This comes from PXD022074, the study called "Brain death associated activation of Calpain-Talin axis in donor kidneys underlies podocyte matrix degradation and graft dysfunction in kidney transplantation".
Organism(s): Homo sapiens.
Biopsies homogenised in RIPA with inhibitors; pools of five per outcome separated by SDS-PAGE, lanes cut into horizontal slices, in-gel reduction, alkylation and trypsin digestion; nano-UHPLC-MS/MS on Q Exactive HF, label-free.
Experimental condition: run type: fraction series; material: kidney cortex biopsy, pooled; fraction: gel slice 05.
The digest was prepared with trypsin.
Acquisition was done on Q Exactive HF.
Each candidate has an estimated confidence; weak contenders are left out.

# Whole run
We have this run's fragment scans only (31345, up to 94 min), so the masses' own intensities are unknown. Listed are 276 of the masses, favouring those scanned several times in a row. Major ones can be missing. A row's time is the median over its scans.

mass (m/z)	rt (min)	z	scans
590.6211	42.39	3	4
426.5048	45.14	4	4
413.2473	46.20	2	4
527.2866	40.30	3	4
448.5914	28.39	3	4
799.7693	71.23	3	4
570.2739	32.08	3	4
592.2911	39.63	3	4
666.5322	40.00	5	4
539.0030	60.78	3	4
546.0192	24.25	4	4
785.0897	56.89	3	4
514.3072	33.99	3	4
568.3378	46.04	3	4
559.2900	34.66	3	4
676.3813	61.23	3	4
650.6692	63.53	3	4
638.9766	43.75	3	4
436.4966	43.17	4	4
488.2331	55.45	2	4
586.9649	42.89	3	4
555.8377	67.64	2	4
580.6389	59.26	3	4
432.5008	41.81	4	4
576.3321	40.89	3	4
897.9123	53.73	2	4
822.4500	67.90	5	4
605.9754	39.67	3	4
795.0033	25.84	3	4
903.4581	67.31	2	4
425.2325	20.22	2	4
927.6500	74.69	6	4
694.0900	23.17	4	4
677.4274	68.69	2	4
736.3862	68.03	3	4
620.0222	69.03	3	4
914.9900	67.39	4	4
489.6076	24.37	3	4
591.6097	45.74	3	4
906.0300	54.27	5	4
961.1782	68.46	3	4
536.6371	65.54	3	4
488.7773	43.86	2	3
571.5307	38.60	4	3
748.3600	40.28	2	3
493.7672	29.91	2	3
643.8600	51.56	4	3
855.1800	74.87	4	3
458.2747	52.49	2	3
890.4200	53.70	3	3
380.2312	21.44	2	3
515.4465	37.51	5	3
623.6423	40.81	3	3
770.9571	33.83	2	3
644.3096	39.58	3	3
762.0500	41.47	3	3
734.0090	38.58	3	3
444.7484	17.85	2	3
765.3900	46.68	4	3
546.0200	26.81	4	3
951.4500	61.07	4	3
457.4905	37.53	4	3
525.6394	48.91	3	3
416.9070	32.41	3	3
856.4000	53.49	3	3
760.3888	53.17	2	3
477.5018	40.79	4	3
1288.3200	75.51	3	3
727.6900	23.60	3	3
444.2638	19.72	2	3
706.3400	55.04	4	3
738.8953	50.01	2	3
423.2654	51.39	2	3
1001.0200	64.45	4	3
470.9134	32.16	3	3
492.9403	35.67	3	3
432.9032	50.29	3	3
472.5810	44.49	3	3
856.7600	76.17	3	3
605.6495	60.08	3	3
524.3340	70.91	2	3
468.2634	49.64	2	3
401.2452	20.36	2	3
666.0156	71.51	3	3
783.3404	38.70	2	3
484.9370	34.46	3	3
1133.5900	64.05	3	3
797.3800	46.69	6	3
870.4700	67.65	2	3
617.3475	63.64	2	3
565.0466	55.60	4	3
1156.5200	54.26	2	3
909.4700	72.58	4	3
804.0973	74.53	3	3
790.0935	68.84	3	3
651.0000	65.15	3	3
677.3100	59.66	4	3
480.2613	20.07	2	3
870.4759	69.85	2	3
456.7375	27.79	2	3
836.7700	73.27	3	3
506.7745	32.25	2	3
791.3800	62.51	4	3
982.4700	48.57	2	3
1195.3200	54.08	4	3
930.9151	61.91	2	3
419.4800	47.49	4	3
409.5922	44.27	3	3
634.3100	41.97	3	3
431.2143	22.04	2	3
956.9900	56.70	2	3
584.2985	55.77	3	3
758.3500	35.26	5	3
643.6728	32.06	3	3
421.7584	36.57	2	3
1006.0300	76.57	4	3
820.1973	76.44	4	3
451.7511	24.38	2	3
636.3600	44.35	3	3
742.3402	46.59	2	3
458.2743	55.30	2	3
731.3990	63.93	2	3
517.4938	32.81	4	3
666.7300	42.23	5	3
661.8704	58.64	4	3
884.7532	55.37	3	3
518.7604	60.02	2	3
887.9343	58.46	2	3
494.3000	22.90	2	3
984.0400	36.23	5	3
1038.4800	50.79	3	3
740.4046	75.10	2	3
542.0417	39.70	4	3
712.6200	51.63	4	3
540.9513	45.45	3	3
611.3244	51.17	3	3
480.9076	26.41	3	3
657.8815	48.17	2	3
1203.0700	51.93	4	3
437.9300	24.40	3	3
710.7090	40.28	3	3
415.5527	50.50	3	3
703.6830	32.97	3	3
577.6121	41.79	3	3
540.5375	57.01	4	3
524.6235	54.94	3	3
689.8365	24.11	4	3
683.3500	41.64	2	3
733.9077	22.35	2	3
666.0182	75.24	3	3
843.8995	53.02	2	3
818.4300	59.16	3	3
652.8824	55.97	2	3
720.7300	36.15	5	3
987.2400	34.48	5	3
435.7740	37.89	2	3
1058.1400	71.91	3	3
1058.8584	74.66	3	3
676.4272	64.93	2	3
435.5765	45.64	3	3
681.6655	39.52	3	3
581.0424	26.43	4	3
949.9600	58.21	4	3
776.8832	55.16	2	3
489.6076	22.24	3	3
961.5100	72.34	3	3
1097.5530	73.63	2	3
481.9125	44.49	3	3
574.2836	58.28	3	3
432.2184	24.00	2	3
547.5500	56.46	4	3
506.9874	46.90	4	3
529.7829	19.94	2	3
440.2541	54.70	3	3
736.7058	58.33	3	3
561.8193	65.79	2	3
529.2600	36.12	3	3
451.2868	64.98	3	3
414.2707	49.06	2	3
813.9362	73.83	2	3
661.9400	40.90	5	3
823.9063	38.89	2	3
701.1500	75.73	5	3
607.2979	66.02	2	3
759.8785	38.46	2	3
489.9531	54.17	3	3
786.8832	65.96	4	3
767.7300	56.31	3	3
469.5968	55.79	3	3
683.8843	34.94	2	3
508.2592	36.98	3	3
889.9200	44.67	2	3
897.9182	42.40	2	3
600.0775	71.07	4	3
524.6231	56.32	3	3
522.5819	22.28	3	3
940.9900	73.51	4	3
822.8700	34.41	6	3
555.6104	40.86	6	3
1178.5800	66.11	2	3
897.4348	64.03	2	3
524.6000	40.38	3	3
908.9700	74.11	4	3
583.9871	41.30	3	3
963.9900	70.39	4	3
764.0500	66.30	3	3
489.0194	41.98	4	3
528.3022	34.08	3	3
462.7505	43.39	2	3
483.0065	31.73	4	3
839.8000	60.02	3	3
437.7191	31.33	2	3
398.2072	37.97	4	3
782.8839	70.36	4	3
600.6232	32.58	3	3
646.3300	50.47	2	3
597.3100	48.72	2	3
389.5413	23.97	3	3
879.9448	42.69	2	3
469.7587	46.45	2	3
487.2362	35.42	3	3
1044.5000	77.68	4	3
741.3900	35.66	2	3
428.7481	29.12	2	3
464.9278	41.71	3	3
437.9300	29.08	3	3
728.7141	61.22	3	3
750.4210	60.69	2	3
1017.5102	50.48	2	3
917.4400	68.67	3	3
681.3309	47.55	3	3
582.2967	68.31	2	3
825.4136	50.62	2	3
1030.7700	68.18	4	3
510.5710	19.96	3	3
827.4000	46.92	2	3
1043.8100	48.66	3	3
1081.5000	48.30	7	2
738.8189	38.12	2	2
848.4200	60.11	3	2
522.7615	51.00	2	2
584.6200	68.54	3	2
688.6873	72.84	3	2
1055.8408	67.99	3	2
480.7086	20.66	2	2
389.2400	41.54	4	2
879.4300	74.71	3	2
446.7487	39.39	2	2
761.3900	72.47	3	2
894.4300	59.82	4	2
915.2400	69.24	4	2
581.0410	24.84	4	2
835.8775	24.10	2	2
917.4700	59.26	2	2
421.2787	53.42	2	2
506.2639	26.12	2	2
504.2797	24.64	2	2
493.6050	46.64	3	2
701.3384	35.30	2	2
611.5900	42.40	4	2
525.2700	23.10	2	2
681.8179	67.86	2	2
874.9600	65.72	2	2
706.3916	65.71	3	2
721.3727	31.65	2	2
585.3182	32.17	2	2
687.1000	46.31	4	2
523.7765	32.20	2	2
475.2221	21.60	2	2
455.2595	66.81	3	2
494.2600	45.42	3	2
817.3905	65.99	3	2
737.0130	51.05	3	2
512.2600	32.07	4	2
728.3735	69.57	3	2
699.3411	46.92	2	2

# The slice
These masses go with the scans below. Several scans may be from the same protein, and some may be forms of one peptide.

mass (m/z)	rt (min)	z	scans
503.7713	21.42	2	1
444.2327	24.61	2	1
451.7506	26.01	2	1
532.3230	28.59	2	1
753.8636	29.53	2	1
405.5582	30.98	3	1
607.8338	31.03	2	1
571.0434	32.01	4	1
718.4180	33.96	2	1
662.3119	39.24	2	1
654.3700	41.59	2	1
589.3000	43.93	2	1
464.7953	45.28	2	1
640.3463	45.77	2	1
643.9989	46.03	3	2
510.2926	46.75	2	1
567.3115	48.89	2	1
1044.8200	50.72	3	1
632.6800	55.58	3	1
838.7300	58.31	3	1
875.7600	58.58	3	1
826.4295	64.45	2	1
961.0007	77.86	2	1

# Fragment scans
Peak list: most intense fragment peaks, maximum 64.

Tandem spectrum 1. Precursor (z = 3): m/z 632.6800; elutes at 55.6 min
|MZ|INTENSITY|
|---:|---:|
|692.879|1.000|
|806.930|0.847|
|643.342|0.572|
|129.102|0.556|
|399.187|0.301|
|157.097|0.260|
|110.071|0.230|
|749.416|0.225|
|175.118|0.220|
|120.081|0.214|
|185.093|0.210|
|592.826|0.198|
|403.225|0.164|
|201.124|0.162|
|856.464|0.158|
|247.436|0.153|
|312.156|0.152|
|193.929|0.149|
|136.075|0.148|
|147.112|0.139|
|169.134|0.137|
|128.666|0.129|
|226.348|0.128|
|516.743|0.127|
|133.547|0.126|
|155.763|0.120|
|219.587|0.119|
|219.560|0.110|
ID: SPVDIVTGGISPVRDLDR [probable]
Protein: Lipopolysaccharide-responsive and beige-like anchor protein (LRBA, P50851)
Marked peaks: a2 at 157.097 | y1 at 175.118 | b2 at 185.093 | int. VT at 201.124 | int. PVD at 312.156 | b4 at 399.187 | y3 at 403.225 | y11^2+ at 592.826 | y12^2+ at 643.342 | y13^2+ at 692.879 | y14^2+ at 749.416 | y15^2+ at 806.930 | y16^2+ at 856.464

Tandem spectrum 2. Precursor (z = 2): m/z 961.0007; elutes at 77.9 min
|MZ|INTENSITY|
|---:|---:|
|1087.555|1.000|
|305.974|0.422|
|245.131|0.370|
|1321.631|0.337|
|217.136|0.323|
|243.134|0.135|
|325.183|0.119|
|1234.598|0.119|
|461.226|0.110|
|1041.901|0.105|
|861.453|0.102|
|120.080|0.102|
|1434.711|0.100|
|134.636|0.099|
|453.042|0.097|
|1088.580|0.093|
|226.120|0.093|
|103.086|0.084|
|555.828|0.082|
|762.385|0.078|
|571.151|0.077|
ID: MLLELSFPEVMGLATNR [probable]
Protein: Unconventional myosin-VIIb (MYO7B, Q6PIF6)
Marked peaks: immonium F at 120.080 | a2 at 217.136 | int. LE at 243.134 | b2 at 245.131 | y7 at 762.385 | y8 at 861.453 | y10 at 1087.555 | y11 at 1234.598 | y12 at 1321.631 | y13 at 1434.711

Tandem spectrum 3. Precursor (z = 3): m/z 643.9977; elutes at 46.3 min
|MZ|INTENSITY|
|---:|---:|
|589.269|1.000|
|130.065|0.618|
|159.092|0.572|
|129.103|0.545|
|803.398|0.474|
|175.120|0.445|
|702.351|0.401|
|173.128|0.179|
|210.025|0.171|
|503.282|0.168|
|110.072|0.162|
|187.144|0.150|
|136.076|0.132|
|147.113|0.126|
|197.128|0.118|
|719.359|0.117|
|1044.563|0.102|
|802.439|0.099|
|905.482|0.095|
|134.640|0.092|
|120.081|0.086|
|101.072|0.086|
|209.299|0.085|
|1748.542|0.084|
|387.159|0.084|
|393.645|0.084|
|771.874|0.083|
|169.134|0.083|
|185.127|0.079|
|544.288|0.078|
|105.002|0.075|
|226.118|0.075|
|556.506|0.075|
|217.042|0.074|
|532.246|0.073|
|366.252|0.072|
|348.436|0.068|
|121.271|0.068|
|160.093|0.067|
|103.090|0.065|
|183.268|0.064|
ID: KQGLLASENWTLGQNDR [probable]
Protein: Unconventional myosin-VIIb (MYO7B, Q6PIF6)
Marked peaks: immonium Q at 101.072 | b2-18^2+ at 120.081 | immonium W at 159.092 | immonium W isotope at 160.093 | y1 at 175.120 | int. LA at 185.127 | y3-17 at 387.159 | y4 at 532.246 | y5 at 589.269 | y6 at 702.351 | y7 at 803.398

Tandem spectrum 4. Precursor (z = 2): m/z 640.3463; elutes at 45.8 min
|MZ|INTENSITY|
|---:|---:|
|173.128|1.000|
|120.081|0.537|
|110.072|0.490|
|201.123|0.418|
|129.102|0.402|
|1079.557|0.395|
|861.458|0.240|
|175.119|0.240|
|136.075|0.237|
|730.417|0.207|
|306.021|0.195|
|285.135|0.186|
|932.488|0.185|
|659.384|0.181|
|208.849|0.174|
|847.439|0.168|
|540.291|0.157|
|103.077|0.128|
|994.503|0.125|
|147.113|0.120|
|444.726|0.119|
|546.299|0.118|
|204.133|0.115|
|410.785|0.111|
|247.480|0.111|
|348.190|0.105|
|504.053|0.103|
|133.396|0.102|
ID: SIFAMALQDRK [secure]
Protein: Unconventional myosin-VIIb (MYO7B, Q6PIF6)
Marked peaks: immonium F at 120.081 | y1-18 at 129.102 | y1 at 147.113 | a2 at 173.128 | b2 at 201.123 | b3 at 348.190 | y9^2+ at 540.291 | y4 at 546.299 | y5 at 659.384 | y6 at 730.417 | y7 at 861.458 | y8 at 932.488 | y9 at 1079.557

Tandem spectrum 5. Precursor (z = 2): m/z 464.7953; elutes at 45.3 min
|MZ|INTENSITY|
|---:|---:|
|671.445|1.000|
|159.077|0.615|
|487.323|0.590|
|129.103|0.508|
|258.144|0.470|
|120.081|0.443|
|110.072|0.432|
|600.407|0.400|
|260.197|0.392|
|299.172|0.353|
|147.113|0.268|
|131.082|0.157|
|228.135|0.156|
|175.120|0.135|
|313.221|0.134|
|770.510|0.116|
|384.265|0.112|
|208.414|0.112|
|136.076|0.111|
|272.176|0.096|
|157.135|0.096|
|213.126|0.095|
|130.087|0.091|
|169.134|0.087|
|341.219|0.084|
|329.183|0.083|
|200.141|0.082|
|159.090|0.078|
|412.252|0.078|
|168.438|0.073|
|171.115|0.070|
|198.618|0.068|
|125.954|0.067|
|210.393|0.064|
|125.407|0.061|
ID: TGVAIGGIIK [secure]
Protein: Unconventional myosin-VIIb (MYO7B, Q6PIF6)
Marked peaks: y1-18 at 129.103 | y1-17 at 130.087 | a2 at 131.082 | y1 at 147.113 | b2 at 159.077 | int. VA at 171.115 | int. GVA at 228.135 | b3 at 258.144 | y2 at 260.197 | int. AIGG at 299.172 | b4 at 329.183 | int. GVAI at 341.219 | y5 at 487.323 | y6 at 600.407 | y7 at 671.445 | y8 at 770.510

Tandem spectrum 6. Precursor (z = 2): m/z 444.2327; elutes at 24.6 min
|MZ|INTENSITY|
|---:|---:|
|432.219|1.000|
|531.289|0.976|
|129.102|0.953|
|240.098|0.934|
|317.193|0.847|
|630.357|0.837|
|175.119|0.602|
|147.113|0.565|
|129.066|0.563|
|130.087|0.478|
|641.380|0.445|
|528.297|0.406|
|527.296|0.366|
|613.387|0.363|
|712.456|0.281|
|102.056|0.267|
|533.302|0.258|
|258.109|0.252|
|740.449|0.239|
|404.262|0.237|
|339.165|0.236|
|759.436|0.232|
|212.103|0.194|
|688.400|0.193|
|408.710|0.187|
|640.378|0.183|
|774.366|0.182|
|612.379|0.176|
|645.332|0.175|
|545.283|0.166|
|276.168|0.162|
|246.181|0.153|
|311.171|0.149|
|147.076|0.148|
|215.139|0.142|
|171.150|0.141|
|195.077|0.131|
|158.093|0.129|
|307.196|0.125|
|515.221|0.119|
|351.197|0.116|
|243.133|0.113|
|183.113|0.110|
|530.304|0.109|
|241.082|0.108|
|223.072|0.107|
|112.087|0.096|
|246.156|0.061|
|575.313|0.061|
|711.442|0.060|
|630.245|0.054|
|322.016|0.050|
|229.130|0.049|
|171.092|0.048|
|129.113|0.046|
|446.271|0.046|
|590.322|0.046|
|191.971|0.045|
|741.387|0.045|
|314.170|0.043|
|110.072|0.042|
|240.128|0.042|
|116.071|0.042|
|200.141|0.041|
ID: EQVVDAAR [secure]
Protein: Unconventional myosin-VIIb (MYO7B, Q6PIF6)
Marked peaks: a1 at 102.056 | immonium R-17 at 112.087 | immonium R at 129.113 | y1-17 at 158.093 | y1 at 175.119 | y2-17 at 229.130 | b2-18 at 240.098 | b2-17 at 241.082 | y2 at 246.156 | b2 at 258.109 | int. VVD at 314.170 | y3 at 317.193 | b3-18 at 339.165 | y4 at 432.219 | y5 at 531.289 | y6 at 630.357 | y7-17 at 741.387

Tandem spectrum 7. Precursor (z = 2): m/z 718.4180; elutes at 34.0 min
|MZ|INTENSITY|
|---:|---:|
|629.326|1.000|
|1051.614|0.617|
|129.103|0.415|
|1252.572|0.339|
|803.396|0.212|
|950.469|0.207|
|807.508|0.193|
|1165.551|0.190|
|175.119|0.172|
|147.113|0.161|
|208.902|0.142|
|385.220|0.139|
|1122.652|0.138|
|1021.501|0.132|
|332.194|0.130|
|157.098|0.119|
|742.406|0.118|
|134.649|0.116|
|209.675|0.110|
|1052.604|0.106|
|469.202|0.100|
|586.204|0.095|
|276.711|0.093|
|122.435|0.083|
ID: KANAPLVIPAEGQK [probable]
Protein: Unconventional myosin-VIIb (MYO7B, Q6PIF6)
Marked peaks: y1-18 at 129.103 | y1 at 147.113 | y3 at 332.194 | b4 at 385.220 | y6 at 629.326 | y7 at 742.406 | b8 at 807.508 | y10 at 1051.614 | y11 at 1122.652

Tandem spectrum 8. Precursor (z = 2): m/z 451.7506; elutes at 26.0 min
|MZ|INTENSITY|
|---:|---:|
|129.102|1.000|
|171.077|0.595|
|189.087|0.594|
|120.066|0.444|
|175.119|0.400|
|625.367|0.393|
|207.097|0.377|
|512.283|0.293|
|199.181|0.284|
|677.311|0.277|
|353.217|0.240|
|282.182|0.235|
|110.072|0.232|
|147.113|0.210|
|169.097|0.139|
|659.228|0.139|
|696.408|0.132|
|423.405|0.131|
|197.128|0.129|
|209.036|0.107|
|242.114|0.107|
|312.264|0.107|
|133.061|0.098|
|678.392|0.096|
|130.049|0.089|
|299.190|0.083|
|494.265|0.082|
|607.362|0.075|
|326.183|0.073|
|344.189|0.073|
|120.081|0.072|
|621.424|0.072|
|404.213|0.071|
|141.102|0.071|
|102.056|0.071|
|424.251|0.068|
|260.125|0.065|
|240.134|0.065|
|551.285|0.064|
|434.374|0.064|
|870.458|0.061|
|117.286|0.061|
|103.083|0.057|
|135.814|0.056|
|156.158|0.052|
ID: GSKAPALAST [secure]
Protein: Unconventional myosin-VIIb (MYO7B, Q6PIF6)
Marked peaks: y1-18 at 102.056 | y1 at 120.066 | y2-18 at 189.087 | y2 at 207.097 | int. APA at 240.134 | y3-18 at 260.125 | int. PAL at 282.182 | b4-18 at 326.183 | b4 at 344.189 | int. APAL at 353.217 | b6 at 512.283 | b7-18 at 607.362 | b7 at 625.367 | b8-18 at 678.392 | b8 at 696.408

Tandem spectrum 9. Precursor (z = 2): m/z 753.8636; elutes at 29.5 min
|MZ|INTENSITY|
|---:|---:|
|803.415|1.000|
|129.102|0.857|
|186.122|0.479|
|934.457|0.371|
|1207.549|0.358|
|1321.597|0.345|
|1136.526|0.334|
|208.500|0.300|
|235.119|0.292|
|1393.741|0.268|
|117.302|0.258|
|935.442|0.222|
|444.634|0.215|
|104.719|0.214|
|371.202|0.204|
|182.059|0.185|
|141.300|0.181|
ID: GKNASDMPETITSR [probable]
Protein: Signal peptide peptidase (HM13, Q8TCT9)
Marked peaks: b2 at 186.122 | b4 at 371.202 | y7 at 803.415 | y8 at 934.457 | y10 at 1136.526 | y11 at 1207.549 | y12 at 1321.597

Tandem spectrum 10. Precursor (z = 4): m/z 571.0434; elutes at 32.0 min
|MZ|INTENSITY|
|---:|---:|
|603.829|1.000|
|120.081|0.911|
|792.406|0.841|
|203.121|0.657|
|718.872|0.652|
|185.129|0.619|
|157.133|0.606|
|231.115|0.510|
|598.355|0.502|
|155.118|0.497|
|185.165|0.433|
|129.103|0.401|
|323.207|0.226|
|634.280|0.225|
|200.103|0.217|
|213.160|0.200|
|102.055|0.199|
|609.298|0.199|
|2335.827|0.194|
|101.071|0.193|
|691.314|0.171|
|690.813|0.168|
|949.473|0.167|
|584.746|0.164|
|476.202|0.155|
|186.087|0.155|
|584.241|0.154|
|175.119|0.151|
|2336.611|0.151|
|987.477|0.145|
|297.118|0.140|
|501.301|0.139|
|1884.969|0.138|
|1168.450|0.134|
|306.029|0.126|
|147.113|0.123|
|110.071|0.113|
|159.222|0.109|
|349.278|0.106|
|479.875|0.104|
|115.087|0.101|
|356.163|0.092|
ID: LAAQEGQFTEPRPEEPPKEK [probable]
Protein: Unconventional myosin-VIIb (MYO7B, Q6PIF6)
Marked peaks: immonium Q at 101.071 | immonium E at 102.055 | immonium F at 120.081 | y1-18 at 129.103 | y1 at 147.113 | a2 at 157.133 | b2 at 185.129 | int. GQ at 186.087 | int. AQ at 200.103 | int. PPK at 323.207 | y4 at 501.301 | y5 at 598.355 | y10^2+ at 603.829 | int. PRPEE at 609.298 | y12^2+ at 718.872 | y13^2+ at 792.406 | y16^2+ at 949.473

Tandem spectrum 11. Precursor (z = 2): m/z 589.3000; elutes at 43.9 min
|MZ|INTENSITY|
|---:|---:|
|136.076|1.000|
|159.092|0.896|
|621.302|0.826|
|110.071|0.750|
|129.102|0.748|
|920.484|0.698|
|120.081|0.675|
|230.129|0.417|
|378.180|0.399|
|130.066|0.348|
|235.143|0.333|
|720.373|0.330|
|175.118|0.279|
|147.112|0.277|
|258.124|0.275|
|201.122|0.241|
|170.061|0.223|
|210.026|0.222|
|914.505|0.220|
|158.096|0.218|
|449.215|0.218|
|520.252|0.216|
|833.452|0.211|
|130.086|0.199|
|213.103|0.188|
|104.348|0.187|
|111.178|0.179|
ID: WASLVTAAC(cam)AK [secure]
Protein: Unconventional myosin-VIIb (MYO7B, Q6PIF6)
Marked peaks: y1-18 at 129.102 | y1-17 at 130.086 | y1 at 147.112 | immonium W at 159.092 | y2-17 at 201.122 | a2 at 230.129 | b2 at 258.124 | y3 at 378.180 | y4 at 449.215 | y5 at 520.252 | y6 at 621.302 | y7 at 720.373 | y8 at 833.452 | y9 at 920.484

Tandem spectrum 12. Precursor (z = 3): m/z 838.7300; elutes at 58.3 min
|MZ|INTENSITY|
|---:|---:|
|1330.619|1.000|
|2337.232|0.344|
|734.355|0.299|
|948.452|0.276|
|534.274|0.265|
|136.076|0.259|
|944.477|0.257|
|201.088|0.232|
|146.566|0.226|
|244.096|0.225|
ID: AEDFGVLSPMHPNSVQGVDDMIR [uncertain]
Protein: Unconventional myosin-VIIb (MYO7B, Q6PIF6), if the peptide is right
Marked peaks: b2 at 201.088 | y4 at 534.274 | y13^2+ at 734.355 | y17^2+ at 948.452 | y12 at 1330.619

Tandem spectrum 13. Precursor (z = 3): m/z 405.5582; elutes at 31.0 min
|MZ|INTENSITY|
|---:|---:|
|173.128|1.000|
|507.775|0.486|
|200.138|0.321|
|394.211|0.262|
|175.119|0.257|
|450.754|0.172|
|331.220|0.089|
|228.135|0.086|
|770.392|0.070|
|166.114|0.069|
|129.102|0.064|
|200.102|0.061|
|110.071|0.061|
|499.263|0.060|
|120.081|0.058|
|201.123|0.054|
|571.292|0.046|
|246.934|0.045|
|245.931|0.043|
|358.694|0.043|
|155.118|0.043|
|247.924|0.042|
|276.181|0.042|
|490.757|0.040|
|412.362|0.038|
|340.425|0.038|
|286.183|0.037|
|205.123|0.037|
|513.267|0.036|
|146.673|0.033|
ID: SLNIAQAADRR [secure]
Protein: Unconventional myosin-VIIb (MYO7B, Q6PIF6)
Marked peaks: y2^2+ at 166.114 | a2 at 173.128 | y1 at 175.119 | int. AQ at 200.102 | int. LN-28 at 200.138 | b2 at 201.123 | int. LN at 228.135 | y2 at 331.220 | y6^2+ at 358.694 | y7^2+ at 394.211 | y8^2+ at 450.754 | y9-17^2+ at 499.263 | y9^2+ at 507.775 | y5-17 at 571.292 | y7-17 at 770.392

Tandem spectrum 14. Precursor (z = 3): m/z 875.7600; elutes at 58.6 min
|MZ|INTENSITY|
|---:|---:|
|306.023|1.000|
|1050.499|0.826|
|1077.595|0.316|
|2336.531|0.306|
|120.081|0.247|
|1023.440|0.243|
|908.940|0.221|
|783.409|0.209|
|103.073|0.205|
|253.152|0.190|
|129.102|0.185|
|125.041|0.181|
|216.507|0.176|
ID: EFFTPWHDSREDPVSTELIYR via the M+1 peak [uncertain]
Protein: Unconventional myosin-VIIb (MYO7B, Q6PIF6), if the peptide is right
Marked peaks: immonium F at 120.081 | y15^2+ at 908.940 | y17^2+ at 1050.499 | y9 at 1077.595

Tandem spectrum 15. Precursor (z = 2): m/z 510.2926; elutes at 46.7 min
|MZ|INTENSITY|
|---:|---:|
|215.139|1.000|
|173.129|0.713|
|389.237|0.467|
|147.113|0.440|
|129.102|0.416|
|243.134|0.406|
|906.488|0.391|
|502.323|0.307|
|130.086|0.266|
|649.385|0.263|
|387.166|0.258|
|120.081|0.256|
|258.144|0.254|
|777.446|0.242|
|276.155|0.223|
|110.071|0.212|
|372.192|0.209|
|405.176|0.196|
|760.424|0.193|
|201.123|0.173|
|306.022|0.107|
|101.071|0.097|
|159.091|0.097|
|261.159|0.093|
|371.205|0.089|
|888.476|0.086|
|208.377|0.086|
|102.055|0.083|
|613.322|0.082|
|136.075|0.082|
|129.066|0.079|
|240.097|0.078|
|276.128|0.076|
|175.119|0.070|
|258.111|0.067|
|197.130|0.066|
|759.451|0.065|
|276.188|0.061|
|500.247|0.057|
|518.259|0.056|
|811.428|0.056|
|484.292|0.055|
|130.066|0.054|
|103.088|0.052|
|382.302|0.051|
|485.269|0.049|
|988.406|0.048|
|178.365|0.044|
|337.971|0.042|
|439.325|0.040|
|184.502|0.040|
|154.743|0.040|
ID: IEQFLLEK [secure]
Protein: Unconventional myosin-VIIb (MYO7B, Q6PIF6)
Marked peaks: immonium Q at 101.071 | immonium E at 102.055 | immonium F at 120.081 | y1-18 at 129.102 | y1-17 at 130.086 | y1 at 147.113 | a2 at 215.139 | b2 at 243.134 | y2-18 at 258.144 | int. FL at 261.159 | y2 at 276.155 | int. EQF-18 at 387.166 | y3 at 389.237 | int. EQF at 405.176 | b4-18 at 500.247 | y4 at 502.323 | b4 at 518.259 | y5 at 649.385 | y6-17 at 760.424 | y6 at 777.446 | y7-18 at 888.476 | y7 at 906.488

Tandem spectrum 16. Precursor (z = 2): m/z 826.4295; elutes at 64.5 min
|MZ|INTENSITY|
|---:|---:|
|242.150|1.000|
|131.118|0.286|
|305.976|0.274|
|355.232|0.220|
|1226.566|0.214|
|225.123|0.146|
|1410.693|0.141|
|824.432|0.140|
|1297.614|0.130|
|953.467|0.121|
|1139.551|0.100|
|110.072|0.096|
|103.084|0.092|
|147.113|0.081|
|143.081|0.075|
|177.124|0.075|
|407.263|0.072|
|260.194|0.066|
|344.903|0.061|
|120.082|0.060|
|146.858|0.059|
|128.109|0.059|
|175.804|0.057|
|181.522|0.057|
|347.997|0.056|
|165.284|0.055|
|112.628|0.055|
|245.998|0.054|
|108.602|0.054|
ID: LQLASWEGC(cam)SLFIK [secure]
Protein: Unconventional myosin-VIIb (MYO7B, Q6PIF6)
Marked peaks: immonium F at 120.082 | y1 at 147.113 | b2-17 at 225.123 | b2 at 242.150 | y2 at 260.194 | b3 at 355.232 | y3 at 407.263 | y7 at 824.432 | y8 at 953.467 | y9 at 1139.551 | y10 at 1226.566 | y11 at 1297.614 | y12 at 1410.693

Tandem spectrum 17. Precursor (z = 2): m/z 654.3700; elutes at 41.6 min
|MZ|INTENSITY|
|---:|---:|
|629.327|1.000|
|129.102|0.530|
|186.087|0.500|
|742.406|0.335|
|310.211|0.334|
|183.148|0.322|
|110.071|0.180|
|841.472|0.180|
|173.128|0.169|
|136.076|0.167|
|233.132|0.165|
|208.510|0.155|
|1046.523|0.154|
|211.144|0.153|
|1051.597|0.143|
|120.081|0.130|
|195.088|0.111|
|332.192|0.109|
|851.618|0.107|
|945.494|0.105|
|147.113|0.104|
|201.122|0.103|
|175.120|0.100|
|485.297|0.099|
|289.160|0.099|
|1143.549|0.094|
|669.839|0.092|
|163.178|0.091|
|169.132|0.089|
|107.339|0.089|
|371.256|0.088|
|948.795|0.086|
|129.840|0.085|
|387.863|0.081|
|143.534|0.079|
Relative to scan 7, this peptide measures about 128.10 Da lighter. Recurring here: scan 7's y1, y3, y6, y7 and y10.
ID: ANAPLVIPAEGQK [secure]
Protein: Unconventional myosin-VIIb (MYO7B, Q6PIF6)
Marked peaks: y1-18 at 129.102 | y1 at 147.113 | b2 at 186.087 | int. PLV at 310.211 | y3 at 332.192 | y6 at 629.327 | y7 at 742.406 | y8 at 841.472 | y10 at 1051.597

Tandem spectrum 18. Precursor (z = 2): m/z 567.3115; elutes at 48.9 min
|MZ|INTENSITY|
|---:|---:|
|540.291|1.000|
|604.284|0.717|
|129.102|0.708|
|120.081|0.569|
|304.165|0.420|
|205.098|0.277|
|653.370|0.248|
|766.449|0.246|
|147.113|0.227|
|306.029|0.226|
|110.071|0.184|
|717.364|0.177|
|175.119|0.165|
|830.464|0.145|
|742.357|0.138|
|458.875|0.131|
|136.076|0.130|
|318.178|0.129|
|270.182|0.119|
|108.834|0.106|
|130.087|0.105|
ID: FGVLLPNAM(ox)R [secure]
Protein: Unconventional myosin-VIIb (MYO7B, Q6PIF6)
Marked peaks: immonium F at 120.081 | y1 at 175.119 | b2 at 205.098 | int. GVL at 270.182 | b3 at 304.165 | y5-64 at 540.291 | y5 at 604.284 | y6-64 at 653.370 | y6 at 717.364 | y7 at 830.464

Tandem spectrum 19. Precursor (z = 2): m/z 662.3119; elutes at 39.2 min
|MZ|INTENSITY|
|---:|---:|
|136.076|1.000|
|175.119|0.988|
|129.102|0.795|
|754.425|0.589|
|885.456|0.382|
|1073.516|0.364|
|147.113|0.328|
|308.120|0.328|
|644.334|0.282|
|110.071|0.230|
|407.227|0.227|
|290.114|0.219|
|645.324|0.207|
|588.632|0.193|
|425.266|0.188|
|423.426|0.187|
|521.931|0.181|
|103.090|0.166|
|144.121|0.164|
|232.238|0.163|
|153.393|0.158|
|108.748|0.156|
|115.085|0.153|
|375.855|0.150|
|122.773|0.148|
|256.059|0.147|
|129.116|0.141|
ID: YSGMMETVHIR [secure]
Protein: Unconventional myosin-VIIb (MYO7B, Q6PIF6)
Marked peaks: immonium H at 110.071 | immonium Y at 136.076 | y1 at 175.119 | b3-18 at 290.114 | b3 at 308.120 | y3 at 425.266 | y6 at 754.425 | y7 at 885.456 | y9 at 1073.516

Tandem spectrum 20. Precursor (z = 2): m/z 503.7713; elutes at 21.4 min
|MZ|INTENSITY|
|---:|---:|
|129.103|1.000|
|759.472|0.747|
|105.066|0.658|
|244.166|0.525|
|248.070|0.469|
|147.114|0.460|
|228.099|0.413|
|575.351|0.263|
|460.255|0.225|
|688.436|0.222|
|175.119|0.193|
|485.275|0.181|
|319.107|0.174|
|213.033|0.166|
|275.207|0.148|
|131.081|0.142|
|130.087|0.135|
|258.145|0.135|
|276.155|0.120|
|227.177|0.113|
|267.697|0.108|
ID: SC(cam)AISNVKK [secure]
Protein: Cytosolic 10-formyltetrahydrofolate dehydrogenase (ALDH1L1, O75891)
Marked peaks: y1-18 at 129.103 | y1-17 at 130.087 | y1 at 147.114 | b2 at 248.070 | y2 at 275.207 | b3 at 319.107 | y8^2+ at 460.255 | y5 at 575.351 | y6 at 688.436 | y7 at 759.472

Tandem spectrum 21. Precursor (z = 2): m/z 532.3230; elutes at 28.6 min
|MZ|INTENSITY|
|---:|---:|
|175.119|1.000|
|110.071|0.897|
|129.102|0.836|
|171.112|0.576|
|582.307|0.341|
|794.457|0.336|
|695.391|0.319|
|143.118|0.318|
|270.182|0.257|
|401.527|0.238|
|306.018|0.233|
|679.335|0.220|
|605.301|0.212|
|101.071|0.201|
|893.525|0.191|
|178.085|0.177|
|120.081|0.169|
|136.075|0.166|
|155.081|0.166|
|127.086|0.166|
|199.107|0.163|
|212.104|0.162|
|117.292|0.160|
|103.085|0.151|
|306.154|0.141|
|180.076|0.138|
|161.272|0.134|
ID: AVVVIQAHAR [secure]
Protein: Unconventional myosin-VIIb (MYO7B, Q6PIF6)
Marked peaks: immonium Q at 101.071 | immonium H at 110.071 | a2 at 143.118 | b2 at 171.112 | y1 at 175.119 | b3 at 270.182 | y5 at 582.307 | y6 at 695.391 | y7 at 794.457 | y8 at 893.525

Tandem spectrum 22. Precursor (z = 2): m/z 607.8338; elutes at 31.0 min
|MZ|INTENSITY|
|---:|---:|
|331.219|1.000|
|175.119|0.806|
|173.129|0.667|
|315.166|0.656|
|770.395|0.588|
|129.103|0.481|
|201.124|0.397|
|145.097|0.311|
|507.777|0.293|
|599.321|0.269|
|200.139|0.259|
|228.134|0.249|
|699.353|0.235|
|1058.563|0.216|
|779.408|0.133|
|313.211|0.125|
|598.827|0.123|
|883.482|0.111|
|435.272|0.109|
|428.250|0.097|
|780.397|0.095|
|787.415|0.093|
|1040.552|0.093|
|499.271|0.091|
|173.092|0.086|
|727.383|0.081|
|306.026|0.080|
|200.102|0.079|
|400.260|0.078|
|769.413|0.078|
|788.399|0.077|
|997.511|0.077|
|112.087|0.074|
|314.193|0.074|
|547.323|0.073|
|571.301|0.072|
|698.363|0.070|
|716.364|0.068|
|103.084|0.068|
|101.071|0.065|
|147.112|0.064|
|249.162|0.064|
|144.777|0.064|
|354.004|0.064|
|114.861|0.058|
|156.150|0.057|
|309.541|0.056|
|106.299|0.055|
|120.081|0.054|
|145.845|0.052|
The same neutral mass as scan 13, in a different charge state and at about the same time. Recurring here: that scan's b2, y1, y2 and y9^2+.
ID: SLNIAQAADRR [secure]
Protein: Unconventional myosin-VIIb (MYO7B, Q6PIF6)
Marked peaks: immonium Q at 101.071 | immonium R-17 at 112.087 | a2 at 173.129 | y1 at 175.119 | int. AQ at 200.102 | int. LN-28 at 200.139 | b2 at 201.124 | int. LN at 228.134 | y2-18 at 313.211 | y2-17 at 314.193 | b3 at 315.166 | y2 at 331.219 | b4 at 428.250 | y4-18 at 499.271 | y9^2+ at 507.777 | y5-17 at 571.301 | precursor-18^2+ at 598.827 | precursor-17^2+ at 599.321 | y6-18 at 698.363 | y6-17 at 699.353 | b8 at 769.413 | y7-17 at 770.395 | y7 at 787.415 | y8-17 at 883.482 | y9-17 at 997.511 | b10 at 1040.552

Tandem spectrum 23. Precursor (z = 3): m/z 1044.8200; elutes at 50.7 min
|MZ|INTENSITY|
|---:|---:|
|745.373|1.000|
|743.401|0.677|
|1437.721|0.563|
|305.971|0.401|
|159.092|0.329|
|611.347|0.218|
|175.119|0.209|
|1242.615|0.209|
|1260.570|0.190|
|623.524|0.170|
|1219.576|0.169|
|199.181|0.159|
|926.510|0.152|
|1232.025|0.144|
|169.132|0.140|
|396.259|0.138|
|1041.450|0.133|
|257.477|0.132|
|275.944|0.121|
ID: none found

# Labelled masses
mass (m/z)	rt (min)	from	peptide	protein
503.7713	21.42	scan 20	SC(cam)AISNVKK	ALDH1L1
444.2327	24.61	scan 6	EQVVDAAR	MYO7B
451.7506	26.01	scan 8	GSKAPALAST	MYO7B
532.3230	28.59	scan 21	AVVVIQAHAR	MYO7B
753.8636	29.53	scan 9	GKNASDMPETITSR	HM13
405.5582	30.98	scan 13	SLNIAQAADRR	MYO7B
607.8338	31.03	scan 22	SLNIAQAADRR	MYO7B
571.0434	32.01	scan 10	LAAQEGQFTEPRPEEPPKEK	MYO7B
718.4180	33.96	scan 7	KANAPLVIPAEGQK	MYO7B
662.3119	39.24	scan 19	YSGMMETVHIR	MYO7B
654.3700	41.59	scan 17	ANAPLVIPAEGQK	MYO7B
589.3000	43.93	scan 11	WASLVTAAC(cam)AK	MYO7B
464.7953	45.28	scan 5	TGVAIGGIIK	MYO7B
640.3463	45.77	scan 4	SIFAMALQDRK	MYO7B
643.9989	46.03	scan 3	KQGLLASENWTLGQNDR	MYO7B
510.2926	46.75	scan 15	IEQFLLEK	MYO7B
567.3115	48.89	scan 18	FGVLLPNAM(ox)R	MYO7B
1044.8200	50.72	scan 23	not assigned	-
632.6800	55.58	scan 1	SPVDIVTGGISPVRDLDR	LRBA
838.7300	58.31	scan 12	AEDFGVLSPMHPNSVQGVDDMIR (uncertain)	MYO7B, if the peptide is right
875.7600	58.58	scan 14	EFFTPWHDSREDPVSTELIYR via the M+1 peak (uncertain)	MYO7B, if the peptide is right
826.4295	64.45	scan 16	LQLASWEGC(cam)SLFIK	MYO7B
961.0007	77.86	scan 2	MLLELSFPEVMGLATNR	MYO7B

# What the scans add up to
- Scans 2, 3, 4, 5, 6, 7, 8, 10, 11, 13, 15, 16, 17, 18, 19, 21 and 22: 16 peptides of Unconventional myosin-VIIb (MYO7B, Q6PIF6). These scans cover residues 20-29, 232-239, 385-395, 677-687, 704-713, 858-867, 879-892, 1369-1379, 1394-1401, 1445-1461, 1503-1513, 1534-1550, 1588-1607, 1832-1845 and 2107-2116 of its 2116 residues. Scans 12 and 14 may belong here too.